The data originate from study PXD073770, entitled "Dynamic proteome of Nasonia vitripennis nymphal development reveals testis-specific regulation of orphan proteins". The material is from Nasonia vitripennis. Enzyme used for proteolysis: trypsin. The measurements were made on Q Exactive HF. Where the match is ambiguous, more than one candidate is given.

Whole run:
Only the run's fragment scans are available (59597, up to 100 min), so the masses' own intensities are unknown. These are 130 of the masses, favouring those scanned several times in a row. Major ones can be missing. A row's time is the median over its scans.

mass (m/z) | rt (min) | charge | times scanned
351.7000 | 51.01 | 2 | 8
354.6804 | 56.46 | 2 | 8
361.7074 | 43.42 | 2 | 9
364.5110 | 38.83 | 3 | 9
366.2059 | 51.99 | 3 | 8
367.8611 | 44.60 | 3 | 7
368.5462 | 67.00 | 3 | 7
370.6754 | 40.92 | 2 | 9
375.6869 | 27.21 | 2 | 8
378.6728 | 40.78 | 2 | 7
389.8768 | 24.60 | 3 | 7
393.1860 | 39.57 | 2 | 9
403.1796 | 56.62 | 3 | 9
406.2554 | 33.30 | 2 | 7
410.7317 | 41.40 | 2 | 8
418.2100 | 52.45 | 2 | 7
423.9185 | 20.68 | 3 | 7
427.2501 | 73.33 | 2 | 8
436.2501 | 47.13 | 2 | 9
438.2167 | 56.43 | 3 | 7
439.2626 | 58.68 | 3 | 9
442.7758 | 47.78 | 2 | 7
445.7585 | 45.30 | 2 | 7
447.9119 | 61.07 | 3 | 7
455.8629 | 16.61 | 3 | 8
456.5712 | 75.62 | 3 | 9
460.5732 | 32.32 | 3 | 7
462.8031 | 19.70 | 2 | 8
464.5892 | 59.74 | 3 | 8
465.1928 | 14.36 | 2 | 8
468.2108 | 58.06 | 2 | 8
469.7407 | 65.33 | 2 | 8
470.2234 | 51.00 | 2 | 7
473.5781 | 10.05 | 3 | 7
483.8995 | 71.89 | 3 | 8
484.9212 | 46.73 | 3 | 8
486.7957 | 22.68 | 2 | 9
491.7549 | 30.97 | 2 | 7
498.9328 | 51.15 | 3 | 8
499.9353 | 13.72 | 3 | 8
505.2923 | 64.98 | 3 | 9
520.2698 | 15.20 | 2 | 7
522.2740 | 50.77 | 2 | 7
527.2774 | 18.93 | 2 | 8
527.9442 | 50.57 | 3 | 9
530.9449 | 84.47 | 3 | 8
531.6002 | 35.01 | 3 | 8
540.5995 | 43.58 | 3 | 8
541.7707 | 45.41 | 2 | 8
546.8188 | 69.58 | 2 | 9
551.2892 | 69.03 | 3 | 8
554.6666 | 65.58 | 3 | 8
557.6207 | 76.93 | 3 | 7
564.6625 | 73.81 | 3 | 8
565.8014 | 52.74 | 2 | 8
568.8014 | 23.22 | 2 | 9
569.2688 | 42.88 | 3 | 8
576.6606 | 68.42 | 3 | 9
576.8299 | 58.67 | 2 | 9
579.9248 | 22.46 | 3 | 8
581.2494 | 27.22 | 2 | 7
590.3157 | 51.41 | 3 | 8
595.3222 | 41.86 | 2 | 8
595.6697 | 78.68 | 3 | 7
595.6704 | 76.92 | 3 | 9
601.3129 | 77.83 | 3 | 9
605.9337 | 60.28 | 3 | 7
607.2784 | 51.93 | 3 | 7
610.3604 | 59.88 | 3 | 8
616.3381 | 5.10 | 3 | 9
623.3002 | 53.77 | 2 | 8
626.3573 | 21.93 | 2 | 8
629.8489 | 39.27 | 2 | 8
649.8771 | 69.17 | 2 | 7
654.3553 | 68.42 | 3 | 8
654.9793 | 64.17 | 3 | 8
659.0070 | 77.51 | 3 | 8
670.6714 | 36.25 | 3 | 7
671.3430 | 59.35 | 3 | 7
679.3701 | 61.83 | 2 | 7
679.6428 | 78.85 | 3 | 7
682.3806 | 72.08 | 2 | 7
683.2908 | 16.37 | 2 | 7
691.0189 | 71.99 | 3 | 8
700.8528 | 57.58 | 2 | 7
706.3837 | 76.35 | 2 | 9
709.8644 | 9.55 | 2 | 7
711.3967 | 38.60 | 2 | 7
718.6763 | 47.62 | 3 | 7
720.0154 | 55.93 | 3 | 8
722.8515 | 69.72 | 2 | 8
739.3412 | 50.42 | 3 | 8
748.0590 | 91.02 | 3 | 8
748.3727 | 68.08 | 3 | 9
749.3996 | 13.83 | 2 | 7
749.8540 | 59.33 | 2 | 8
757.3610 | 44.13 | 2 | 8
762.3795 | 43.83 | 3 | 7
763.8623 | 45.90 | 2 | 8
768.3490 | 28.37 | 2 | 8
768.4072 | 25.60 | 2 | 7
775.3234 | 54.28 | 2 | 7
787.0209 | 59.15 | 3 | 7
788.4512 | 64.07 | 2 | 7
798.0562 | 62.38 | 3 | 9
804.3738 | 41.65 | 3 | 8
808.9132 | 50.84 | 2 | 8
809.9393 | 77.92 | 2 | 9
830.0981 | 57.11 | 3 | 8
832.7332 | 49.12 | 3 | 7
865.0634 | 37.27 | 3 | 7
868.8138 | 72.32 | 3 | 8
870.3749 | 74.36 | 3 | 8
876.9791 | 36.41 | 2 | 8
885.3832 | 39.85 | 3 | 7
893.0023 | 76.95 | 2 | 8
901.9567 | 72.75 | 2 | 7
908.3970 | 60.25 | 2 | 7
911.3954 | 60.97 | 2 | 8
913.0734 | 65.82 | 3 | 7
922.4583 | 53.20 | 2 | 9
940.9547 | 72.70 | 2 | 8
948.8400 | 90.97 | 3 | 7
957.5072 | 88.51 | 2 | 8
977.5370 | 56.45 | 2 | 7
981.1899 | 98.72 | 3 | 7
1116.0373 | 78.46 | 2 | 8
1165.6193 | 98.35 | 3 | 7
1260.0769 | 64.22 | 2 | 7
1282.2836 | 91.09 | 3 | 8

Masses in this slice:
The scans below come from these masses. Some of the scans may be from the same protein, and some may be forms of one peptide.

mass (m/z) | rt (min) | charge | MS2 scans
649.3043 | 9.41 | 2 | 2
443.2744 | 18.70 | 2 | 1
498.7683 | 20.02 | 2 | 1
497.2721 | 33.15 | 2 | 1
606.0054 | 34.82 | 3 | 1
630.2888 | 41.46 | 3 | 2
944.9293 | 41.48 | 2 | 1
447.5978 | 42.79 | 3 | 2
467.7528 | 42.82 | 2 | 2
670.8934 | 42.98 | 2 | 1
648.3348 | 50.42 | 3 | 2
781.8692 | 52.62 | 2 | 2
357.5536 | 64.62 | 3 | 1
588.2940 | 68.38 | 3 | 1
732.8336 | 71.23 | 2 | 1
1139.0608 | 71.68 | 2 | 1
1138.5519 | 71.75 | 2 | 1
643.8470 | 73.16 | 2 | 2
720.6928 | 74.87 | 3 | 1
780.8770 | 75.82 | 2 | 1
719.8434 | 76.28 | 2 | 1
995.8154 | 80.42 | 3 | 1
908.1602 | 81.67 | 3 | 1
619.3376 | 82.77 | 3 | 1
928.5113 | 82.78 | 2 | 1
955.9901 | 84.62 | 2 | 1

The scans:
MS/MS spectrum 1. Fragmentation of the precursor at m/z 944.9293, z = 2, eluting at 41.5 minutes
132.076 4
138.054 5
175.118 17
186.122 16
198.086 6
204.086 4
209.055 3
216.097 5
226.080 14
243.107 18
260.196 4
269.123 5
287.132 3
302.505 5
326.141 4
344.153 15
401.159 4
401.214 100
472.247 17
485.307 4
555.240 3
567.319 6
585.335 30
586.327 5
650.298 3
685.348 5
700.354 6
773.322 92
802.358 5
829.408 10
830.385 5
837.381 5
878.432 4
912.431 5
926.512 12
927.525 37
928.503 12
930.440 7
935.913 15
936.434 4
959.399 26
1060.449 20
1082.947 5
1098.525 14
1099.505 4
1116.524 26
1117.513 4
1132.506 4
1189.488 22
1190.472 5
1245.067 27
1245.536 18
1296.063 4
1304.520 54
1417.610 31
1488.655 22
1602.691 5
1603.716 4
Proposed peptide: AGSAGKIDETWPC(cam)DPER
Confidence: 0.99
From: Phosphoenolpyruvate carboxykinase [GTP] (100115526, A0A7M7G288)
Ion assignments: 175.118 (y1); 401.214 (y3); 773.322 (y6); 959.399 (y7); 1060.449 (y8); 1189.488 (y9); 1304.520 (y10); 1417.610 (y11); 1602.691 (y13); 837.381 (y14^2); 216.097 (b3); 287.132 (b4); 344.153 (b5); 472.247 (b6); 585.335 (b7); 700.354 (b8); 829.408 (b9); 930.440 (b10); 1116.524 (b11); 1488.655 (b14); 198.086 (b3-18); 269.123 (b4-18); 326.141 (b5-18); 567.319 (b7-18); 912.431 (b10-18); 1098.525 (b11-18); 1099.505 (b11-17); 935.913 (p-18^2); 186.122 (int(GK))

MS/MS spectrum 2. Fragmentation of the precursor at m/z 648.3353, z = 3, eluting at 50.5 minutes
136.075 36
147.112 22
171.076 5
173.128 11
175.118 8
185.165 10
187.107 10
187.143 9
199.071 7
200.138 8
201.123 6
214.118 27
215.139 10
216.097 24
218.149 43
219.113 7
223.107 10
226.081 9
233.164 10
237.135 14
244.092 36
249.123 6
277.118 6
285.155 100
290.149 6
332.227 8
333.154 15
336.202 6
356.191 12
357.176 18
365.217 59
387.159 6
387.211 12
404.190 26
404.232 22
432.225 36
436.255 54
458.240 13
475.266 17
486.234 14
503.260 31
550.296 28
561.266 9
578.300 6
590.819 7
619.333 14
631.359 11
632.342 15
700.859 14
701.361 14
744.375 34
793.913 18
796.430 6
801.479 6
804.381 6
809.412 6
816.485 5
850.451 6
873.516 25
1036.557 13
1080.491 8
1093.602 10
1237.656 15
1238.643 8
Proposed peptide: NEIVSYGSGYGGNSLLGKK
Confidence: 0.99
From: Phosphoenolpyruvate carboxykinase [GTP] (100115526, A0A7M7G288)
Ion assignments: 147.112 (y1); 332.227 (y3); 816.485 (y8); 873.516 (y9); 1093.602 (y11); 590.819 (y12^2); 1237.656 (y13); 619.333 (y13^2); 700.859 (y14^2); 744.375 (y15^2); 793.913 (y16^2); 850.451 (y17^2); 244.092 (b2); 357.176 (b3); 226.081 (b2-18); 216.097 (a2); 136.075 (Imm-Y); 701.361 (y14^2 M+1)

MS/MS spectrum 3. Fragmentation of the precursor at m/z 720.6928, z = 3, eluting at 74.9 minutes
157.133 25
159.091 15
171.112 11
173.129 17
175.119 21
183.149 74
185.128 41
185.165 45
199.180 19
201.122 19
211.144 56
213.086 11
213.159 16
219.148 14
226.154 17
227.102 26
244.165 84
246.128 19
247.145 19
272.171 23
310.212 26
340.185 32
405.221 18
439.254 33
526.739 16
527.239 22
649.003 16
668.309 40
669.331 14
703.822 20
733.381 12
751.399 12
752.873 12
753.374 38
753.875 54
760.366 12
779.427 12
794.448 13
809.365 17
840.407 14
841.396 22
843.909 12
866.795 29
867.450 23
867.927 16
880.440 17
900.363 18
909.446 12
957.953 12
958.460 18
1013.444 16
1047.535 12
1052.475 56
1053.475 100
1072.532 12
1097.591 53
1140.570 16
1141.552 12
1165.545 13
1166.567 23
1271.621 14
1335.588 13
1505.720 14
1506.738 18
Proposed peptide: GLLGNWIAPNDM(ox)DKAIMER
Confidence: 0.50
Runners-up: GLLGNWIAPNDMDKAIM(ox)ER, probability 0.35
The doubt is over which residue is modified.
From: Phosphoenolpyruvate carboxykinase [GTP] (100115526, A0A7M7G288)
Ion assignments (top candidate): 175.119 (y1); 1335.588 (y11); 668.309 (y11^2); 703.822 (y12^2); 760.366 (y13^2); 171.112 (b2); 159.091 (Imm-W)

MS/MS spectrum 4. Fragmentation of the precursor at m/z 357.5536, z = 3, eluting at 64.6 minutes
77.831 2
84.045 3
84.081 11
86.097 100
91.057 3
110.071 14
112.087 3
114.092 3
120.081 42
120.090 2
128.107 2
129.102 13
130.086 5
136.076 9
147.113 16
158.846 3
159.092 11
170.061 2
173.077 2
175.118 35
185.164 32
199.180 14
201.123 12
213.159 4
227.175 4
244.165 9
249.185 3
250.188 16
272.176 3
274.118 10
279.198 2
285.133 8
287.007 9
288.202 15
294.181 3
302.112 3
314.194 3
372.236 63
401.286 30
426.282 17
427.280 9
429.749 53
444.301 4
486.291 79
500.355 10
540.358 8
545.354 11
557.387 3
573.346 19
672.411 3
Proposed peptide: VLDWILRR
Confidence: 0.99
From: Phosphoenolpyruvate carboxykinase [GTP] (100115526, A0A7M7G288)
Ion assignments: 175.118 (y1); 444.301 (y3); 557.387 (y4); 279.198 (y4^2); 372.236 (y5^2); 429.749 (y6^2); 486.291 (y7^2); 213.159 (b2); 314.194 (y2-17); 427.280 (y3-17); 540.358 (y4-17); 185.164 (a2); 199.180 (int(IL-28)); 227.175 (int(IL)); 274.118 (int(DW-28)); 302.112 (int(DW)); 86.097 (Imm-L/I); 112.087 (Imm-R-17); 159.092 (Imm-W)

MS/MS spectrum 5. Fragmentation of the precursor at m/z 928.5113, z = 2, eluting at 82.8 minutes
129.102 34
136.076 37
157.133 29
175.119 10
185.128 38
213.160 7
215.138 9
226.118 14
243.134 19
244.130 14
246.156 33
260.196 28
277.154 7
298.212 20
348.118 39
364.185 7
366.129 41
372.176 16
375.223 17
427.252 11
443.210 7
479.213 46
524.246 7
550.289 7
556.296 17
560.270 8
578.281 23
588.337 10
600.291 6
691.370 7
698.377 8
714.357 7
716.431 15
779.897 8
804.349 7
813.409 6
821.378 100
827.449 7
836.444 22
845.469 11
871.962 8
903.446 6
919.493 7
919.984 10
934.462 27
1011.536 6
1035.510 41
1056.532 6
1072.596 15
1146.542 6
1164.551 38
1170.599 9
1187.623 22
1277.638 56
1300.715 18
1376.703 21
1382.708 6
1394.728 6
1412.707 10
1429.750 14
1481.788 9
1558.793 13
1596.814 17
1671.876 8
Proposed peptide: AILEELDNLEKNVDKL
Confidence: 0.90
From: Phosphoenolpyruvate carboxykinase [GTP] (100115526, A0A7M7G288)
Ion assignments: 260.196 (y2); 375.223 (y3); 588.337 (y5); 716.431 (y6); 845.469 (y7); 1072.596 (y9); 1187.623 (y10); 1300.715 (y11); 1429.750 (y12); 1558.793 (y13); 779.897 (y13^2); 1671.876 (y14); 836.444 (y14^2); 185.128 (b2); 298.212 (b3); 427.252 (b4); 556.296 (b5); 1011.536 (b9); 1382.708 (b12); 1481.788 (b13); 1596.814 (b14); 1170.599 (y10-17); 1412.707 (y12-17); 157.133 (a2); 919.493 (p-18^2); 919.984 (p-17^2); 372.176 (int(LEE))

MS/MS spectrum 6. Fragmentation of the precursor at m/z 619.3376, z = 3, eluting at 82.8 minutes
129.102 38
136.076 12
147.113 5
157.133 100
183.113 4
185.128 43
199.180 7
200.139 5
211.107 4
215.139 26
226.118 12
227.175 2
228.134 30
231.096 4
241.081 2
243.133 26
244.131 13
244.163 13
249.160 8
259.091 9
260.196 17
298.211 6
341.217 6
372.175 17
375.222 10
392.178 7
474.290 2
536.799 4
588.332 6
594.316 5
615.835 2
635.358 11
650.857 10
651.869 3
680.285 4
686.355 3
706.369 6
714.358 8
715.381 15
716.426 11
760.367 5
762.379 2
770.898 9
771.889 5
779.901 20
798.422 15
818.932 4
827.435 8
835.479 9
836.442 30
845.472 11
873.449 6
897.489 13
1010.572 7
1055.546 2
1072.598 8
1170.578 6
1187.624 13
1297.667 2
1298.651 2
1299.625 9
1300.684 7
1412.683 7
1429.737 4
Same neutral mass as scan 5, at another charge and at about the same time. Recurring here: that scan's y5, y6, y7, y9, y10, y12, y13^2 and y14^2.
Proposed peptide: AILEELDNLEKNVDKL
Confidence: 0.99
From: Phosphoenolpyruvate carboxykinase [GTP] (100115526, A0A7M7G288)
Ion assignments: 260.196 (y2); 375.222 (y3); 474.290 (y4); 588.332 (y5); 716.426 (y6); 845.472 (y7); 1072.598 (y9); 536.799 (y9^2); 1187.624 (y10); 594.316 (y10^2); 650.857 (y11^2); 1429.737 (y12); 715.381 (y12^2); 779.901 (y13^2); 836.442 (y14^2); 185.128 (b2); 298.211 (b3); 706.369 (y12-18^2); 770.898 (y13-18^2); 827.435 (y14-18^2); 157.133 (a2); 199.180 (int(IL-28)); 200.139 (int(NL-28)); 215.139 (int(LE-28)); 227.175 (int(IL)); 228.134 (int(NL)); 231.096 (int(EE-28)); 241.081 (int(EE-18)); 243.133 (int(LE)); 259.091 (int(EE)); 372.175 (int(LEE))

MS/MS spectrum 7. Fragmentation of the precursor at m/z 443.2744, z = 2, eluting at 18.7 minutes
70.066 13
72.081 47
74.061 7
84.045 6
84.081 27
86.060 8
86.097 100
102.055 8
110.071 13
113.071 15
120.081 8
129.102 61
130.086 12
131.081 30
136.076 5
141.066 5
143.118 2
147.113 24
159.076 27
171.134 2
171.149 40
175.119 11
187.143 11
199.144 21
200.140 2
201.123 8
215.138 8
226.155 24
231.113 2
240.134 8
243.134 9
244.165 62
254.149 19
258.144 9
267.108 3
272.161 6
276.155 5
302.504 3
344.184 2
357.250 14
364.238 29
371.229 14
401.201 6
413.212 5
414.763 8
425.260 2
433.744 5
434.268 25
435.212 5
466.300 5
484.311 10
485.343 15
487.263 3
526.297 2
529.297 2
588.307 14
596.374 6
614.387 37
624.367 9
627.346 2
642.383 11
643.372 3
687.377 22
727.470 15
Proposed peptide: GTIEKLPK
Confidence: 0.99
From: Phosphoenolpyruvate carboxykinase [GTP] (100115526, A0A7M7G288)
Ion assignments: 147.113 (y1); 244.165 (y2); 357.250 (y3); 485.343 (y4); 614.387 (y5); 727.470 (y6); 364.238 (y6^2); 414.763 (y7^2); 159.076 (b2); 272.161 (b3); 401.201 (b4); 529.297 (b5); 642.383 (b6); 129.102 (y1-18); 130.086 (y1-17); 226.155 (y2-18); 596.374 (y5-18); 141.066 (b2-18); 254.149 (b3-18); 624.367 (b6-18); 131.081 (a2); 434.268 (p-18^2); 187.143 (int(TI-28)); 215.138 (int(TI)); 240.134 (int(EK-18)); 243.134 (int(IE)); 258.144 (int(EK)); 371.229 (int(IEK)); 484.311 (int(IEKL)); 70.066 (Imm-P); 74.061 (Imm-T); 84.045 (Imm-E-18); 84.081 (Imm-K-17); 86.097 (Imm-L/I); 102.055 (Imm-E)

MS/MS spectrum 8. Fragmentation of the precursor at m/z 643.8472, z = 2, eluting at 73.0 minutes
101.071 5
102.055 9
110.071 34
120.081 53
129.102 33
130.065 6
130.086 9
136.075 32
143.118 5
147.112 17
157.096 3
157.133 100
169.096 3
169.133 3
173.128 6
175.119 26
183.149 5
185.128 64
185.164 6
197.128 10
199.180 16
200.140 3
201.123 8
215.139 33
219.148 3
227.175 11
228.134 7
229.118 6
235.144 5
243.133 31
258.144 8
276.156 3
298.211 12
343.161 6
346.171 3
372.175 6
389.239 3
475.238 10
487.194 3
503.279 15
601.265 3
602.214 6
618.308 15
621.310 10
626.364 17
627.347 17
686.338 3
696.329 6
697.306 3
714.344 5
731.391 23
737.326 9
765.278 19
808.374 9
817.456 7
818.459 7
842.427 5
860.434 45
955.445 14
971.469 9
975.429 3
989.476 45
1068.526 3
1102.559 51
Compared with scan 6, this peptide measures about 569.31 Da lighter. Shared peaks include scan 6's b2 and b3. Shifted by that mass: scan 6's y6 to 147.112 (y1 here), y7 to 276.156 (y2 here), y9 to 503.279 (y4 here), y10 to 618.308 (y5 here), y12 to 860.434 (y7 here).
Proposed peptide: AILEELDNLEK
Confidence: 0.99
From: Phosphoenolpyruvate carboxykinase [GTP] (100115526, A0A7M7G288)
Ion assignments: 147.112 (y1); 276.156 (y2); 389.239 (y3); 503.279 (y4); 618.308 (y5); 731.391 (y6); 860.434 (y7); 989.476 (y8); 1102.559 (y9); 185.128 (b2); 298.211 (b3); 129.102 (y1-18); 130.086 (y1-17); 258.144 (y2-18); 842.427 (y7-18); 971.469 (y8-18); 157.133 (a2); 199.180 (int(IL-28)); 200.140 (int(NL-28)); 201.123 (int(LD-28)); 215.139 (int(LE-28)); 227.175 (int(IL)); 228.134 (int(NL)); 229.118 (int(LD)); 243.133 (int(LE)); 343.161 (int(LDN)); 372.175 (int(LEE)); 102.055 (Imm-E)
Likely interfering peptide: DYHADYPIFAFDYHR, charge 3, m/z 643.96; its peaks: 175.119 (y1); 475.238 (y3); 487.194 (b4); 765.278 (b6); 808.374 (y6); 955.445 (y7); 1068.526 (y8)

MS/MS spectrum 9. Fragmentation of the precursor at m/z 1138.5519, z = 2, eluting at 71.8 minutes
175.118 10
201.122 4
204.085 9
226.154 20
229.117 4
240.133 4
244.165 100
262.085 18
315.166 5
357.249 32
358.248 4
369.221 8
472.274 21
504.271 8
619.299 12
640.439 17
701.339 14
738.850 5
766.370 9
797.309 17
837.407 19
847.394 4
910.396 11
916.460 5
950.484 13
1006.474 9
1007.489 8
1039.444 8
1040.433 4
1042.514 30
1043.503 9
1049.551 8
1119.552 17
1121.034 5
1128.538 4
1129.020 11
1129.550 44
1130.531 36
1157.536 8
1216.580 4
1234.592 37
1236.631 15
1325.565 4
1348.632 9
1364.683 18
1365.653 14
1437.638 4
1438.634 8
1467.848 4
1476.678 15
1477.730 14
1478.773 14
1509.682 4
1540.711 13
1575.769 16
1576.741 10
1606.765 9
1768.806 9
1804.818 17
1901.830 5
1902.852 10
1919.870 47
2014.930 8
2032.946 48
Proposed peptide: EVSELREYLDNQVNDDLPK
Confidence: 0.99
From: Phosphoenolpyruvate carboxykinase [GTP] (100115526, A0A7M7G288)
Ion assignments: 244.165 (y2); 357.249 (y3); 472.274 (y4); 701.339 (y6); 1042.514 (y9); 1157.536 (y10); 916.460 (y15^2); 229.117 (b2); 1006.474 (b8); 1119.552 (b9); 1234.592 (b10); 1348.632 (b11); 1476.678 (b12); 738.850 (b12^2); 1575.769 (b13); 1804.818 (b15); 1919.870 (b16); 2032.946 (b17); 226.154 (y2-18); 1216.580 (b10-18); 1901.830 (b16-18); 1902.852 (b16-17); 2014.930 (b17-18); 201.122 (a2); 1129.550 (p-18^2)

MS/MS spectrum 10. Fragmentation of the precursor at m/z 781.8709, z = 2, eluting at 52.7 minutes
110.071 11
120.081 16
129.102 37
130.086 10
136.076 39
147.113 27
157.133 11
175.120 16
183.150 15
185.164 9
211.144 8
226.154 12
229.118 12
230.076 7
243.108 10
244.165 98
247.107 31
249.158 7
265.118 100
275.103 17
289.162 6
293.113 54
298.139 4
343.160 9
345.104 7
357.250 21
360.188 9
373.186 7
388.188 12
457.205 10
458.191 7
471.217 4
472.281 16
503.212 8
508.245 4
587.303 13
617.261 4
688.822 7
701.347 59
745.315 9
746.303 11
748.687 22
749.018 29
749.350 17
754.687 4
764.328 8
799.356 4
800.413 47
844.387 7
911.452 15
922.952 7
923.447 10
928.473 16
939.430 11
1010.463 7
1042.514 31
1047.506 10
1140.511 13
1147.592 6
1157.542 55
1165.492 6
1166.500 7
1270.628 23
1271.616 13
Relative to scan 9, the neutral mass is about 713.36 Da lighter. The peaks in common include scan 9's y2, y3, y4, y6, y9 and y10. Moved by the same mass: that scan's b8 to 293.113 (b2 here).
Proposed peptide: EYLDNQVNDDLPK
Confidence: 0.99
From: Phosphoenolpyruvate carboxykinase [GTP] (100115526, A0A7M7G288)
Ion assignments: 147.113 (y1); 244.165 (y2); 357.250 (y3); 472.281 (y4); 587.303 (y5); 701.347 (y6); 800.413 (y7); 928.473 (y8); 1042.514 (y9); 1157.542 (y10); 1270.628 (y11); 293.113 (b2); 129.102 (y1-18); 130.086 (y1-17); 226.154 (y2-18); 911.452 (y8-17); 1140.511 (y10-17); 275.103 (b2-18); 388.188 (b3-18); 503.212 (b4-18); 617.261 (b5-18); 745.315 (b6-18); 746.303 (b6-17); 844.387 (b7-18); 265.118 (a2); 183.150 (int(LP-28)); 211.144 (int(LP)); 229.118 (int(LD)); 230.076 (int(DN)); 243.108 (int(NQ)); 343.160 (int(LDN)); 345.104 (int(NDD)); 457.205 (int(DNQV)); 458.191 (int(NDDL)); 471.217 (int(LDNQ)); 136.076 (Imm-Y)

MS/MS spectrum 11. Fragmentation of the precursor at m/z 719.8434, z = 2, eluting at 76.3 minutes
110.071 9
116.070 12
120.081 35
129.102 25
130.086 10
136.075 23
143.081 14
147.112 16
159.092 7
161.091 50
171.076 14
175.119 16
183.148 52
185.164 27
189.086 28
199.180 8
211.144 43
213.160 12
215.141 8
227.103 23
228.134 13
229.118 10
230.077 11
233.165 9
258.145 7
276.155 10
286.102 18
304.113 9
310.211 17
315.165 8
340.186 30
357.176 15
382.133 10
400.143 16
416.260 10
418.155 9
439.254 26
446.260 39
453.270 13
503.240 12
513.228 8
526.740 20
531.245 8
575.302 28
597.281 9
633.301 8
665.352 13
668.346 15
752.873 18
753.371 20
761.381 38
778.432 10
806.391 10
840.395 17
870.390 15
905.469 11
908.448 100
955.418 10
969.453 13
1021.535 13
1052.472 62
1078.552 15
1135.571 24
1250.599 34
Proposed peptide: TSDGGIFWEGLEK
Confidence: 0.99
From: Phosphoenolpyruvate carboxykinase [GTP] (100115526, A0A7M7G288)
Ion assignments: 147.112 (y1); 276.155 (y2); 446.260 (y4); 575.302 (y5); 761.381 (y6); 908.448 (y7); 1021.535 (y8); 1078.552 (y9); 1135.571 (y10); 1250.599 (y11); 189.086 (b2); 304.113 (b3); 418.155 (b5); 531.245 (b6); 129.102 (y1-18); 130.086 (y1-17); 258.145 (y2-18); 171.076 (b2-18); 286.102 (b3-18); 400.143 (b5-18); 513.228 (b6-18); 161.091 (a2); 228.134 (int(GGI)); 230.077 (int(DGG)); 120.081 (Imm-F); 159.092 (Imm-W)
Likely interfering peptide: IVPIVEPEILPDGDHDLQR, charge 3, m/z 719.05; its peaks: 175.119 (y1); 213.160 (b2); 310.211 (b3); 416.260 (y3); 668.346 (y5); 840.395 (y7); 955.418 (y8); 1052.472 (y9)

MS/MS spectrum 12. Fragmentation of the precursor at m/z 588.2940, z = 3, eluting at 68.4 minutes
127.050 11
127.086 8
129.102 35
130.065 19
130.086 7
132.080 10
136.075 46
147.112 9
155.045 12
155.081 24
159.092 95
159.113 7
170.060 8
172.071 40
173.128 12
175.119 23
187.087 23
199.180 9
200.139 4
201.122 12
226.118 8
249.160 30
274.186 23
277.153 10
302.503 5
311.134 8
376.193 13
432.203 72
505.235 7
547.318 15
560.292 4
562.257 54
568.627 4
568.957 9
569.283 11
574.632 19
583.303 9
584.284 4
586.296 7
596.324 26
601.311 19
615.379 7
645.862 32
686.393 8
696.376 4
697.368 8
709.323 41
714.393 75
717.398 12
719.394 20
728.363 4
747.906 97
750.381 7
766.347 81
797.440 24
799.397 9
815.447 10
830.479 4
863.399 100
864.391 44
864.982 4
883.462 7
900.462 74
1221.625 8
Proposed peptide: KGPNGFLWPGFGENSR
Confidence: 0.99
From: Phosphoenolpyruvate carboxykinase [GTP] (100115526, A0A7M7G288)
Ion assignments: 175.119 (y1); 376.193 (y3); 505.235 (y4); 562.257 (y5); 709.323 (y6); 766.347 (y7); 863.399 (y8); 432.203 (y8^2); 601.311 (b6); 714.393 (b7); 900.462 (b8); 583.303 (b6-18); 584.284 (b6-17); 696.376 (b7-18); 697.368 (b7-17); 686.393 (a7); 127.086 (int(GP-28)); 155.081 (int(GP)); 172.071 (int(NG)); 159.092 (Imm-W)

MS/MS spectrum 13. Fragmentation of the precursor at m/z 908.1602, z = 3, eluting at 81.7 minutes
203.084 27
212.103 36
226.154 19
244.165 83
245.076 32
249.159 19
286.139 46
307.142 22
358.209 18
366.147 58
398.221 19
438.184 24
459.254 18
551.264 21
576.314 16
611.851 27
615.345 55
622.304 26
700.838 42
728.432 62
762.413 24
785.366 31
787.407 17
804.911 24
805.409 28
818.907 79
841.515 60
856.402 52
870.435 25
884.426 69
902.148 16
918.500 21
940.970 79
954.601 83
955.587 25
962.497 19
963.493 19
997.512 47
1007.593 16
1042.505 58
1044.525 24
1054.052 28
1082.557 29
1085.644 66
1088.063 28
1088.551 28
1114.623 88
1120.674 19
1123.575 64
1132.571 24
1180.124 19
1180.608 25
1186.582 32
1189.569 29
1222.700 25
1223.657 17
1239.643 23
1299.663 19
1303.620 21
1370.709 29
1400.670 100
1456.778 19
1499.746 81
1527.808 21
Proposed peptide: IGSTIARDEGWLAEHMLILGVTNPK isolated at M+1
Confidence: 0.90
From: Phosphoenolpyruvate carboxykinase [GTP] (100115526, A0A7M7G288)
Ion assignments: 244.165 (y2); 358.209 (y3); 459.254 (y4); 615.345 (y6); 728.432 (y7); 841.515 (y8); 954.601 (y9); 1085.644 (y10); 1222.700 (y11); 611.851 (y11^2); 1186.582 (b11); 1299.663 (b12); 1370.709 (b13); 1499.746 (b14); 818.907 (b15^2); 884.426 (b16^2); 940.970 (b17^2); 997.512 (b18^2); 1054.052 (b19^2); 1082.557 (b20^2); 1239.643 (b23^2); 226.154 (y2-18); 1223.657 (y22-18^2); 1123.575 (b21-17^2); 902.148 (p-17^3); 212.103 (int(NP)); 245.076 (int(DE))

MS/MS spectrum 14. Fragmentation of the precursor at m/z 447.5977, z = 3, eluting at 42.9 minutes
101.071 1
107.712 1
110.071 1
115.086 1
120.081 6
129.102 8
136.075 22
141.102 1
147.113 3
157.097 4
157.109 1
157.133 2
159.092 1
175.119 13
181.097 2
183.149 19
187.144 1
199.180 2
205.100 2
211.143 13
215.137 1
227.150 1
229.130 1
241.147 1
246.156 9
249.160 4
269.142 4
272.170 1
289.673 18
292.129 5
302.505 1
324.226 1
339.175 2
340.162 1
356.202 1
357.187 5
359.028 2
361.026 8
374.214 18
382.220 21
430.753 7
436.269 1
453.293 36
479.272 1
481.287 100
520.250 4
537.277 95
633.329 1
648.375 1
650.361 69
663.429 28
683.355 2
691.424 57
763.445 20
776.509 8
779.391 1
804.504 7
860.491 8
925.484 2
Proposed peptide: RPAGVPLIYQAR
Confidence: 0.99
From: Phosphoenolpyruvate carboxykinase [GTP] (100115526, A0A7M7G288)
Ion assignments: 175.119 (y1); 246.156 (y2); 374.214 (y3); 537.277 (y4); 269.142 (y4^2); 650.361 (y5); 763.445 (y6); 860.491 (y7); 430.753 (y7^2); 382.220 (b4); 481.287 (b5); 241.147 (b5^2); 289.673 (b6^2); 691.424 (b7); 804.504 (b8); 157.109 (y1-18); 229.130 (y2-17); 356.202 (y3-18); 357.187 (y3-17); 520.250 (y4-17); 633.329 (y5-17); 453.293 (a5); 663.429 (a7); 776.509 (a8); 129.102 (int(GV-28)); 157.097 (int(GV)); 183.149 (int(PL-28)); 211.143 (int(PL)); 292.129 (int(YQ)); 324.226 (int(PLI)); 101.071 (Imm-Q); 136.075 (Imm-Y)

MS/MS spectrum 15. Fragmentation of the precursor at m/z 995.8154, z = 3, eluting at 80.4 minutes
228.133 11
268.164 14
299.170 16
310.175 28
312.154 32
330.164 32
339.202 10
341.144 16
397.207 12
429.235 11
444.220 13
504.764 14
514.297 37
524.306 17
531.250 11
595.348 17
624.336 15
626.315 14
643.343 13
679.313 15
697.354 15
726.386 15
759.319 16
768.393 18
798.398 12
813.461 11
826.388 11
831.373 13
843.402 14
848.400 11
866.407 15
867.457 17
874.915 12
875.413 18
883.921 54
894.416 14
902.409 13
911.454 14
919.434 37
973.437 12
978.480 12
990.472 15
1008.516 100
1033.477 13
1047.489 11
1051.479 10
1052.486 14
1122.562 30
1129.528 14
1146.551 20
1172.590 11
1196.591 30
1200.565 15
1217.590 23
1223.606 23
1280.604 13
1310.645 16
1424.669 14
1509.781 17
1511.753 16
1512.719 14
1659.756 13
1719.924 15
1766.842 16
Proposed peptide: AINPENGFFGVAPGTSNSTNPNAMATIYK isolated at M+2
Confidence: 0.99
From: Phosphoenolpyruvate carboxykinase [GTP] (100115526, A0A7M7G288)
Ion assignments: 310.175 (y2); 524.306 (y4); 595.348 (y5); 726.386 (y6); 911.454 (y8); 1008.516 (y9); 504.764 (y9^2); 1122.562 (y10); 1223.606 (y11); 1310.645 (y12); 1424.669 (y13); 1766.842 (y17); 883.921 (y17^2); 919.434 (y18^2); 299.170 (b3); 843.402 (b8); 990.472 (b9); 1047.489 (b10); 1146.551 (b11); 1217.590 (b12); 874.915 (y17-18^2); 875.413 (y17-17^2); 679.313 (b7-17); 826.388 (b8-17); 973.437 (b9-17); 1129.528 (b11-17); 1200.565 (b12-17); 228.133 (int(IN)); 268.164 (int(VAP)); 341.144 (int(NPE))

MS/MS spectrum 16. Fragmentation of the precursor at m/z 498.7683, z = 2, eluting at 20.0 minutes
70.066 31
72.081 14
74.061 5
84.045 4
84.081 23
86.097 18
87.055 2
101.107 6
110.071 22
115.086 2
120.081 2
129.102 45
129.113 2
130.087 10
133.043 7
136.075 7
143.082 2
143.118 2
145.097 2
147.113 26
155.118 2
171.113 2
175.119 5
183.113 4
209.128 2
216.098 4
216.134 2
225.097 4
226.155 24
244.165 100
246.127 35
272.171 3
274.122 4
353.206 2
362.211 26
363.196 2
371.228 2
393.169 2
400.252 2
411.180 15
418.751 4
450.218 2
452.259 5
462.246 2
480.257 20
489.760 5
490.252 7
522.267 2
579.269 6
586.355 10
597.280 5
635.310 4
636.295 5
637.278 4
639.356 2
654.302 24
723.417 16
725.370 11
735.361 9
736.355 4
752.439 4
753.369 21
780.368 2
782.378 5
Proposed peptide: C(cam)LHSVGVPK
Confidence: 0.99
From: Phosphoenolpyruvate carboxykinase [GTP] (100115526, A0A7M7G288)
Ion assignments: 147.113 (y1); 244.165 (y2); 400.252 (y4); 586.355 (y6); 723.417 (y7); 362.211 (y7^2); 418.751 (y8^2); 274.122 (b2); 411.180 (b3); 597.280 (b5); 654.302 (b6); 753.369 (b7); 129.102 (y1-18); 130.087 (y1-17); 226.155 (y2-18); 353.206 (y7-18^2); 393.169 (b3-18); 579.269 (b5-18); 636.295 (b6-18); 735.361 (b7-18); 133.043 (a1); 246.127 (a2); 725.370 (a7); 489.760 (p-18^2); 490.252 (p-17^2); 225.097 (int(HS)); 70.066 (Imm-P); 72.081 (Imm-V); 84.081 (Imm-K-17); 86.097 (Imm-L/I); 101.107 (Imm-K); 110.071 (Imm-H)

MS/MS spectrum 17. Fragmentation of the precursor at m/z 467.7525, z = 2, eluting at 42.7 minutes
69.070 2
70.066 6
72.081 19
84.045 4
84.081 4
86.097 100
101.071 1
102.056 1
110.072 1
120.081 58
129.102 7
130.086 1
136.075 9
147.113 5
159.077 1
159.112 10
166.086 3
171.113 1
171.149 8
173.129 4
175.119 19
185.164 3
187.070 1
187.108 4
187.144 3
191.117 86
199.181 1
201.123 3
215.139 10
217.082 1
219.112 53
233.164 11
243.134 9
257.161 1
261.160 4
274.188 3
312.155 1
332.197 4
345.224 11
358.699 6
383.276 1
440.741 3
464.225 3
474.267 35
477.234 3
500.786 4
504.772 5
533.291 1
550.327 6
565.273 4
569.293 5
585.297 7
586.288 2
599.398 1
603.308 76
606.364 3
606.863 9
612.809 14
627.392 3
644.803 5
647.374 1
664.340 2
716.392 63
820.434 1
Proposed peptide: AFIEEAVR
Confidence: 0.99
From: Phosphoenolpyruvate carboxykinase [GTP] (100115526, A0A7M7G288)
Ion assignments: 175.119 (y1); 274.188 (y2); 345.224 (y3); 474.267 (y4); 603.308 (y5); 716.392 (y6); 358.699 (y6^2); 219.112 (b2); 332.197 (b3); 257.161 (y2-17); 585.297 (y5-18); 586.288 (y5-17); 191.117 (a2); 171.113 (int(AV)); 215.139 (int(IE-28)); 233.164 (int(FI-28)); 243.134 (int(IE)); 261.160 (int(FI)); 72.081 (Imm-V); 84.045 (Imm-E-18); 86.097 (Imm-L/I); 102.056 (Imm-E); 120.081 (Imm-F)

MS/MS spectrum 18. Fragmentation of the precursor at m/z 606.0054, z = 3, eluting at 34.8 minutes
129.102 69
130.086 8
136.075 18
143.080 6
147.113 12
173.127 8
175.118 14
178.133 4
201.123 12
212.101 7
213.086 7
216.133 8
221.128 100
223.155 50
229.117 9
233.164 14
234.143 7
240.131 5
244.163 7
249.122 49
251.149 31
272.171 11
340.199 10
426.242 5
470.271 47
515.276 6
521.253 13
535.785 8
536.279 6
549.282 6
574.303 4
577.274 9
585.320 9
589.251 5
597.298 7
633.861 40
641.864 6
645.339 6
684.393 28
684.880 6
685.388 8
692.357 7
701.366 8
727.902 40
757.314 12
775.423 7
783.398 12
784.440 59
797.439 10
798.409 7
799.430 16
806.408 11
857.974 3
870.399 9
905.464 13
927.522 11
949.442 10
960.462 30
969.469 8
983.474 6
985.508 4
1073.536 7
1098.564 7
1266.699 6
Proposed peptide: TFISTPNKKDTIPTPR
Confidence: 0.99
From: Phosphoenolpyruvate carboxykinase [GTP] (100115526, A0A7M7G288)
Ion assignments: 175.118 (y1); 272.171 (y2); 470.271 (y4); 684.393 (y6); 799.430 (y7); 927.522 (y8); 1266.699 (y11); 633.861 (y11^2); 727.902 (y13^2); 784.440 (y14^2); 857.974 (y15^2); 249.122 (b2); 221.128 (a2); 173.127 (int(IS-28)); 201.123 (int(IS)); 212.101 (int(PN)); 340.199 (int(PNK))

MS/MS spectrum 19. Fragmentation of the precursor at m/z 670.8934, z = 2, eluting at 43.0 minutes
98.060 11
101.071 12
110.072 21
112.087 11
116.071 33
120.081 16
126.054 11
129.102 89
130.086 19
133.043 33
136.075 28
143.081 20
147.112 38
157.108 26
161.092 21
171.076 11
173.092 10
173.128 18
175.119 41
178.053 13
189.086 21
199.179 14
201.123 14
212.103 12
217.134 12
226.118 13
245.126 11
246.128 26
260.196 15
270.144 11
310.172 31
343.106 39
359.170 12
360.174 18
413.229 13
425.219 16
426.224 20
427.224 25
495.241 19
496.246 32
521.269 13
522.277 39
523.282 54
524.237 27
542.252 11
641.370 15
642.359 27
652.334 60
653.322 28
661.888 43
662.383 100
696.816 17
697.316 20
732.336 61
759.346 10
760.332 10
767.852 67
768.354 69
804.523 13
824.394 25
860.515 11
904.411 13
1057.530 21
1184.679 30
Proposed peptide: RPAGVPLIYQAR
Confidence: 0.90
From: Phosphoenolpyruvate carboxykinase [GTP] (100115526, A0A7M7G288)
Ion assignments: 175.119 (y1); 860.515 (y7); 1184.679 (y11); 804.523 (b8); 157.108 (y1-18); 661.888 (p-18^2); 662.383 (p-17^2); 101.071 (Imm-Q); 112.087 (Imm-R-17); 136.075 (Imm-Y)

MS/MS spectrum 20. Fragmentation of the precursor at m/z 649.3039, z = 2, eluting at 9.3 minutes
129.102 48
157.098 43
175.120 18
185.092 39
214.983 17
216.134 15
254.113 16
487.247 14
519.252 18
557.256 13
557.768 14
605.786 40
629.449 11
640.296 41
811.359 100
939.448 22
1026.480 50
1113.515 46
Proposed peptide: SPSSKYETQDR
Confidence: 0.99
From: Phosphoenolpyruvate carboxykinase [GTP] (100115526, A0A7M7G288)
Ion assignments: 175.120 (y1); 519.252 (y4); 811.359 (y6); 939.448 (y7); 1026.480 (y8); 1113.515 (y9); 557.256 (y9^2); 605.786 (y10^2); 185.092 (b2); 487.247 (b5); 254.113 (b3-18); 157.098 (a2); 640.296 (p-18^2); 216.134 (int(SK))

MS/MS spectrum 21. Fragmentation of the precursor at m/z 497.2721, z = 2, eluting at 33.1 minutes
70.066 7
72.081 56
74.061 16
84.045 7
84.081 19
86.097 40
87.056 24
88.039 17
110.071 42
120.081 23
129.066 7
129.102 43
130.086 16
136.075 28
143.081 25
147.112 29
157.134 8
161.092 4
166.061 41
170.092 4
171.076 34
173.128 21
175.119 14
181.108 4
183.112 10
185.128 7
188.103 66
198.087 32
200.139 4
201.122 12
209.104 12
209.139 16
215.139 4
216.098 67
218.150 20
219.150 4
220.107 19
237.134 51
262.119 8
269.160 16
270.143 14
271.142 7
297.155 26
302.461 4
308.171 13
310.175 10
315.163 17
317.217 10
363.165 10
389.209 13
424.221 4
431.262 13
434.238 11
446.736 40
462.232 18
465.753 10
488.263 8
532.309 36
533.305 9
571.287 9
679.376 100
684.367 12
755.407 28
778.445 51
Proposed peptide: NTVFTNVAK
Confidence: 0.99
From: Phosphoenolpyruvate carboxykinase [GTP] (100115526, A0A7M7G288)
Ion assignments: 147.112 (y1); 218.150 (y2); 317.217 (y3); 431.262 (y4); 532.309 (y5); 679.376 (y6); 778.445 (y7); 216.098 (b2); 315.163 (b3); 462.232 (b4); 129.102 (y1-18); 130.086 (y1-17); 200.139 (y2-18); 201.122 (y2-17); 198.087 (b2-18); 297.155 (b3-18); 87.056 (a1); 188.103 (a2); 434.238 (a4); 488.263 (p-18^2); 363.165 (int(FTN)); 72.081 (Imm-V); 74.061 (Imm-T); 84.081 (Imm-K-17); 120.081 (Imm-F)

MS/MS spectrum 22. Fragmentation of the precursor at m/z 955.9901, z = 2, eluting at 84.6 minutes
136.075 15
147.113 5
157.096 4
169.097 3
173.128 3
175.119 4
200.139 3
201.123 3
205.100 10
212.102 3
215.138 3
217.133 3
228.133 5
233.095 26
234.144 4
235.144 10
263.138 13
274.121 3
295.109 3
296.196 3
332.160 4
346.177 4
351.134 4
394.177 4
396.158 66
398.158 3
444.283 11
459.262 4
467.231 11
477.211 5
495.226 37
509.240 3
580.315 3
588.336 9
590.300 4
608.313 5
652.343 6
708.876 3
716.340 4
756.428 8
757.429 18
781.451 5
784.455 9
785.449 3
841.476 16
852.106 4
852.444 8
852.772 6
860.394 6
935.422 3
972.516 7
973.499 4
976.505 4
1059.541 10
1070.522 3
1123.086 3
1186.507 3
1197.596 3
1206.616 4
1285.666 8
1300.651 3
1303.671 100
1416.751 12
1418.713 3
Proposed peptide: TMYVIPFSMGPVGSPLSK
Confidence: 0.99
From: Phosphoenolpyruvate carboxykinase [GTP] (100115526, A0A7M7G288)
Ion assignments: 147.113 (y1); 234.144 (y2); 444.283 (y4); 588.336 (y6); 784.455 (y8); 841.476 (y9); 972.516 (y10); 1059.541 (y11); 1206.616 (y12); 1303.671 (y13); 652.343 (y13^2); 1416.751 (y14); 708.876 (y14^2); 233.095 (b2); 396.158 (b3); 495.226 (b4); 608.313 (b5); 1285.666 (y13-18); 477.211 (b4-18); 590.300 (b5-18); 205.100 (a2); 467.231 (a4); 580.315 (a5); 157.096 (int(VG)); 173.128 (int(LS-28)); 201.123 (int(LS)); 235.144 (int(YV-28)); 263.138 (int(YV)); 295.109 (int(MY)); 332.160 (int(PFS)); 394.177 (int(MYV)); 136.075 (Imm-Y)

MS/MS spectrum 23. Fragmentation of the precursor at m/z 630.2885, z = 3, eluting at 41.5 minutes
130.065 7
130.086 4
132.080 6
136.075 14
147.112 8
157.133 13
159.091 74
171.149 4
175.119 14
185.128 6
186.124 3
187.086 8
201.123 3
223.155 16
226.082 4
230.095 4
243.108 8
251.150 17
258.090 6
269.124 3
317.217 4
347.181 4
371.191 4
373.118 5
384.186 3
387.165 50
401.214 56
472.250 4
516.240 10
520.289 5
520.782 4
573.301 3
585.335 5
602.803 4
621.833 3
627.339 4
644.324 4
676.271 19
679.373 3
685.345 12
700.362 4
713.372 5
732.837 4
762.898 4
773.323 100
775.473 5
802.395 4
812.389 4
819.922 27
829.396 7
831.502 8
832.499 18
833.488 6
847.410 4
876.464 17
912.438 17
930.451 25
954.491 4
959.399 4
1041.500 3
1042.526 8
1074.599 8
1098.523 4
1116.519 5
Same neutral mass as scan 1, in a different charge state and at about the same time. Shared peaks include scan 1's b8, b9, b10, b11, y1, y3, y6 and y7.
Proposed peptide: AGSAGKIDETWPC(cam)DPER
Confidence: 0.99
From: Phosphoenolpyruvate carboxykinase [GTP] (100115526, A0A7M7G288)
Ion assignments: 175.119 (y1); 401.214 (y3); 516.240 (y4); 676.271 (y5); 773.323 (y6); 387.165 (y6^2); 959.399 (y7); 472.250 (b6); 585.335 (b7); 700.362 (b8); 829.396 (b9); 930.451 (b10); 1116.519 (b11); 384.186 (y3-17); 269.124 (b4-18); 912.438 (b10-18); 1098.523 (b11-18); 186.124 (int(GK)); 230.095 (int(PC(cam)-28)); 258.090 (int(PC(cam))); 373.118 (int(PC(cam)D)); 159.091 (Imm-W)

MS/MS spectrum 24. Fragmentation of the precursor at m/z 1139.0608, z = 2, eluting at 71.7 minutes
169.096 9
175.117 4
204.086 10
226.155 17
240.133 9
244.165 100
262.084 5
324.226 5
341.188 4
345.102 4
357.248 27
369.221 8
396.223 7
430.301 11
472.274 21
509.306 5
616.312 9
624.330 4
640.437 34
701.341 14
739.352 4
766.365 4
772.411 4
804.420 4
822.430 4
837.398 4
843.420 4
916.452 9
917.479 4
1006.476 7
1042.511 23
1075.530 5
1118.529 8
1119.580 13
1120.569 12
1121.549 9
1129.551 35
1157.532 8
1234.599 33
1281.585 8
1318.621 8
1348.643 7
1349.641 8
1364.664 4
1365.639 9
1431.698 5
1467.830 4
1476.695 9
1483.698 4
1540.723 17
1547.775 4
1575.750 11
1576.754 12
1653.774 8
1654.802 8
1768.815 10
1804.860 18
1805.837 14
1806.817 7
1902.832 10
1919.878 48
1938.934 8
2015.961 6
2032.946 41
Proposed peptide: EVSELREYLDNQVNDDLPK isolated at M+1
Confidence: 0.99
From: Phosphoenolpyruvate carboxykinase [GTP] (100115526, A0A7M7G288)
Ion assignments: 244.165 (y2); 357.248 (y3); 472.274 (y4); 701.341 (y6); 1042.511 (y9); 1157.532 (y10); 916.452 (y15^2); 843.420 (b7); 1006.476 (b8); 1119.580 (b9); 1234.599 (b10); 1348.643 (b11); 1476.695 (b12); 1575.750 (b13); 1804.860 (b15); 1919.878 (b16); 2032.946 (b17); 226.155 (y2-18); 1902.832 (b16-17); 1547.775 (a13); 1129.551 (p-18^2); 345.102 (int(NDD)); 1349.641 (b11 M+1); 1576.754 (b13 M+1)

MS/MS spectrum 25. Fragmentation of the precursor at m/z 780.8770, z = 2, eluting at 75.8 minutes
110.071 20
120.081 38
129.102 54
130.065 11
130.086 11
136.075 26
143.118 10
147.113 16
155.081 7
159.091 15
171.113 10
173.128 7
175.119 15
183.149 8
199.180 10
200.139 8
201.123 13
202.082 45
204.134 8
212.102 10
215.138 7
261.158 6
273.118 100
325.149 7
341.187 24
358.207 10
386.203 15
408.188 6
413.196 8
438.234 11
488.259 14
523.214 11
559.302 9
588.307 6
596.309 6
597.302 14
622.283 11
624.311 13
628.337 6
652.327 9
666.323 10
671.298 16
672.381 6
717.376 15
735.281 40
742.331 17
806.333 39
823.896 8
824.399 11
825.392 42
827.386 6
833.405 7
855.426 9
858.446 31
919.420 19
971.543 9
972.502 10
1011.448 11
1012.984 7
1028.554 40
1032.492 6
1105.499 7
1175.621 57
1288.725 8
Proposed peptide: GLLGNWIAPNDM(ox)DK isolated at M+1
Confidence: 0.65
Runners-up: GLLGN(deam)WIAPNDM(ox)DK, probability 0.20
A deamidated peptide is hard to tell from a heavier isotope of the unmodified one.
From: Phosphoenolpyruvate carboxykinase [GTP] (100115526, A0A7M7G288)
Ion assignments (top candidate): 147.113 (y1); 806.333 (y7); 919.420 (y8); 1105.499 (y9); 171.113 (b2); 129.102 (y1-18); 130.086 (y1-17); 671.298 (y6-64); 855.426 (y8-64); 438.234 (b5-17); 624.311 (b6-17); 143.118 (a2); 159.091 (Imm-W)

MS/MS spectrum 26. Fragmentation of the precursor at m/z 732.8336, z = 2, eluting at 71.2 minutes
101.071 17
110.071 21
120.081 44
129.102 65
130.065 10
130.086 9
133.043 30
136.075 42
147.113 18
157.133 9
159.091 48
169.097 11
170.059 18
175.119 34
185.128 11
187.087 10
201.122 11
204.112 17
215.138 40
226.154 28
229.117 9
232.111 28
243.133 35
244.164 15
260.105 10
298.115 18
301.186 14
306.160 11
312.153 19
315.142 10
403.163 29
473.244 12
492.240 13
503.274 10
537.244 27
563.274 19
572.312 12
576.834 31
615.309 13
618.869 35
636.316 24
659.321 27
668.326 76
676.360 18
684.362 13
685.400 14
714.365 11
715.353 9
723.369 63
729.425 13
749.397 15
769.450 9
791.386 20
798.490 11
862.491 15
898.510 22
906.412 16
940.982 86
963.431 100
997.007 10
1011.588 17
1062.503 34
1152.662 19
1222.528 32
Proposed peptide: IEC(cam)VGDDIAWMR
Confidence: 0.99
From: Phosphoenolpyruvate carboxykinase [GTP] (100115526, A0A7M7G288)
Ion assignments: 175.119 (y1); 306.160 (y2); 492.240 (y3); 563.274 (y4); 676.360 (y5); 791.386 (y6); 906.412 (y7); 963.431 (y8); 1062.503 (y9); 1222.528 (y10); 243.133 (b2); 403.163 (b3); 215.138 (a2); 133.043 (Imm-C(cam)); 159.091 (Imm-W)

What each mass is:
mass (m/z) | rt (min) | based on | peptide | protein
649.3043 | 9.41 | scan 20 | SPSSKYETQDR | Phosphoenolpyruvate carboxykinase [GTP] (A0A7M7G288)
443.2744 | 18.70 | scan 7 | GTIEKLPK | Phosphoenolpyruvate carboxykinase [GTP] (A0A7M7G288)
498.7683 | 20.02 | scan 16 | C(cam)LHSVGVPK | Phosphoenolpyruvate carboxykinase [GTP] (A0A7M7G288)
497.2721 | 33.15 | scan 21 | NTVFTNVAK | Phosphoenolpyruvate carboxykinase [GTP] (A0A7M7G288)
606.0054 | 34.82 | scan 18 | TFISTPNKKDTIPTPR | Phosphoenolpyruvate carboxykinase [GTP] (A0A7M7G288)
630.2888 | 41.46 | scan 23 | AGSAGKIDETWPC(cam)DPER | Phosphoenolpyruvate carboxykinase [GTP] (A0A7M7G288)
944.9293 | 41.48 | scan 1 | AGSAGKIDETWPC(cam)DPER | Phosphoenolpyruvate carboxykinase [GTP] (A0A7M7G288)
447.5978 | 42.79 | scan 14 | RPAGVPLIYQAR | Phosphoenolpyruvate carboxykinase [GTP] (A0A7M7G288)
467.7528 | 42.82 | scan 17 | AFIEEAVR | Phosphoenolpyruvate carboxykinase [GTP] (A0A7M7G288)
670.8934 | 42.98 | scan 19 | RPAGVPLIYQAR | Phosphoenolpyruvate carboxykinase [GTP] (A0A7M7G288)
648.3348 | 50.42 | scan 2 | NEIVSYGSGYGGNSLLGKK | Phosphoenolpyruvate carboxykinase [GTP] (A0A7M7G288)
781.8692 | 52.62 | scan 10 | EYLDNQVNDDLPK | Phosphoenolpyruvate carboxykinase [GTP] (A0A7M7G288)
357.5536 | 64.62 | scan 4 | VLDWILRR | Phosphoenolpyruvate carboxykinase [GTP] (A0A7M7G288)
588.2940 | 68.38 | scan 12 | KGPNGFLWPGFGENSR | Phosphoenolpyruvate carboxykinase [GTP] (A0A7M7G288)
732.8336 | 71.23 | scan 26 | IEC(cam)VGDDIAWMR | Phosphoenolpyruvate carboxykinase [GTP] (A0A7M7G288)
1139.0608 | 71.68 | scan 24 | EVSELREYLDNQVNDDLPK isolated at M+1 | Phosphoenolpyruvate carboxykinase [GTP] (A0A7M7G288)
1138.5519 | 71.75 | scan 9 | EVSELREYLDNQVNDDLPK | Phosphoenolpyruvate carboxykinase [GTP] (A0A7M7G288)
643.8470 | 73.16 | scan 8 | AILEELDNLEK | Phosphoenolpyruvate carboxykinase [GTP] (A0A7M7G288)
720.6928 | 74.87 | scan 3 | GLLGNWIAPNDM(ox)DKAIMER (site uncertain) | Phosphoenolpyruvate carboxykinase [GTP] (A0A7M7G288)
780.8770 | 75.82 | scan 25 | GLLGNWIAPNDM(ox)DK isolated at M+1 (uncertain) | Phosphoenolpyruvate carboxykinase [GTP] (A0A7M7G288)
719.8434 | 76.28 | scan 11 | TSDGGIFWEGLEK | Phosphoenolpyruvate carboxykinase [GTP] (A0A7M7G288)
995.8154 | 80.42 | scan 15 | AINPENGFFGVAPGTSNSTNPNAMATIYK isolated at M+2 | Phosphoenolpyruvate carboxykinase [GTP] (A0A7M7G288)
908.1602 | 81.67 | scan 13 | IGSTIARDEGWLAEHMLILGVTNPK isolated at M+1 | Phosphoenolpyruvate carboxykinase [GTP] (A0A7M7G288)
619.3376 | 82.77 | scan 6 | AILEELDNLEKNVDKL | Phosphoenolpyruvate carboxykinase [GTP] (A0A7M7G288)
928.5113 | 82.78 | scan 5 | AILEELDNLEKNVDKL | Phosphoenolpyruvate carboxykinase [GTP] (A0A7M7G288)
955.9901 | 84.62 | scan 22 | TMYVIPFSMGPVGSPLSK | Phosphoenolpyruvate carboxykinase [GTP] (A0A7M7G288)

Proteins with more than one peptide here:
- Scans 1, 2, 3, 4, 5, 6, 7, 8, 9, 10, 11, 12, 13, 14, 15, 16, 17, 18, 19, 20, 21, 22, 23, 24, 25 and 26: 22 peptides of Phosphoenolpyruvate carboxykinase [GTP] (100115526, A0A7M7G288). These scans cover residues 101-111, 131-138, 166-173, 194-209, 214-232, 241-258, 295-320, 330-348, 354-378, 409-420, 429-479, 541-552, 623-646 and 692-726 of its 726 residues.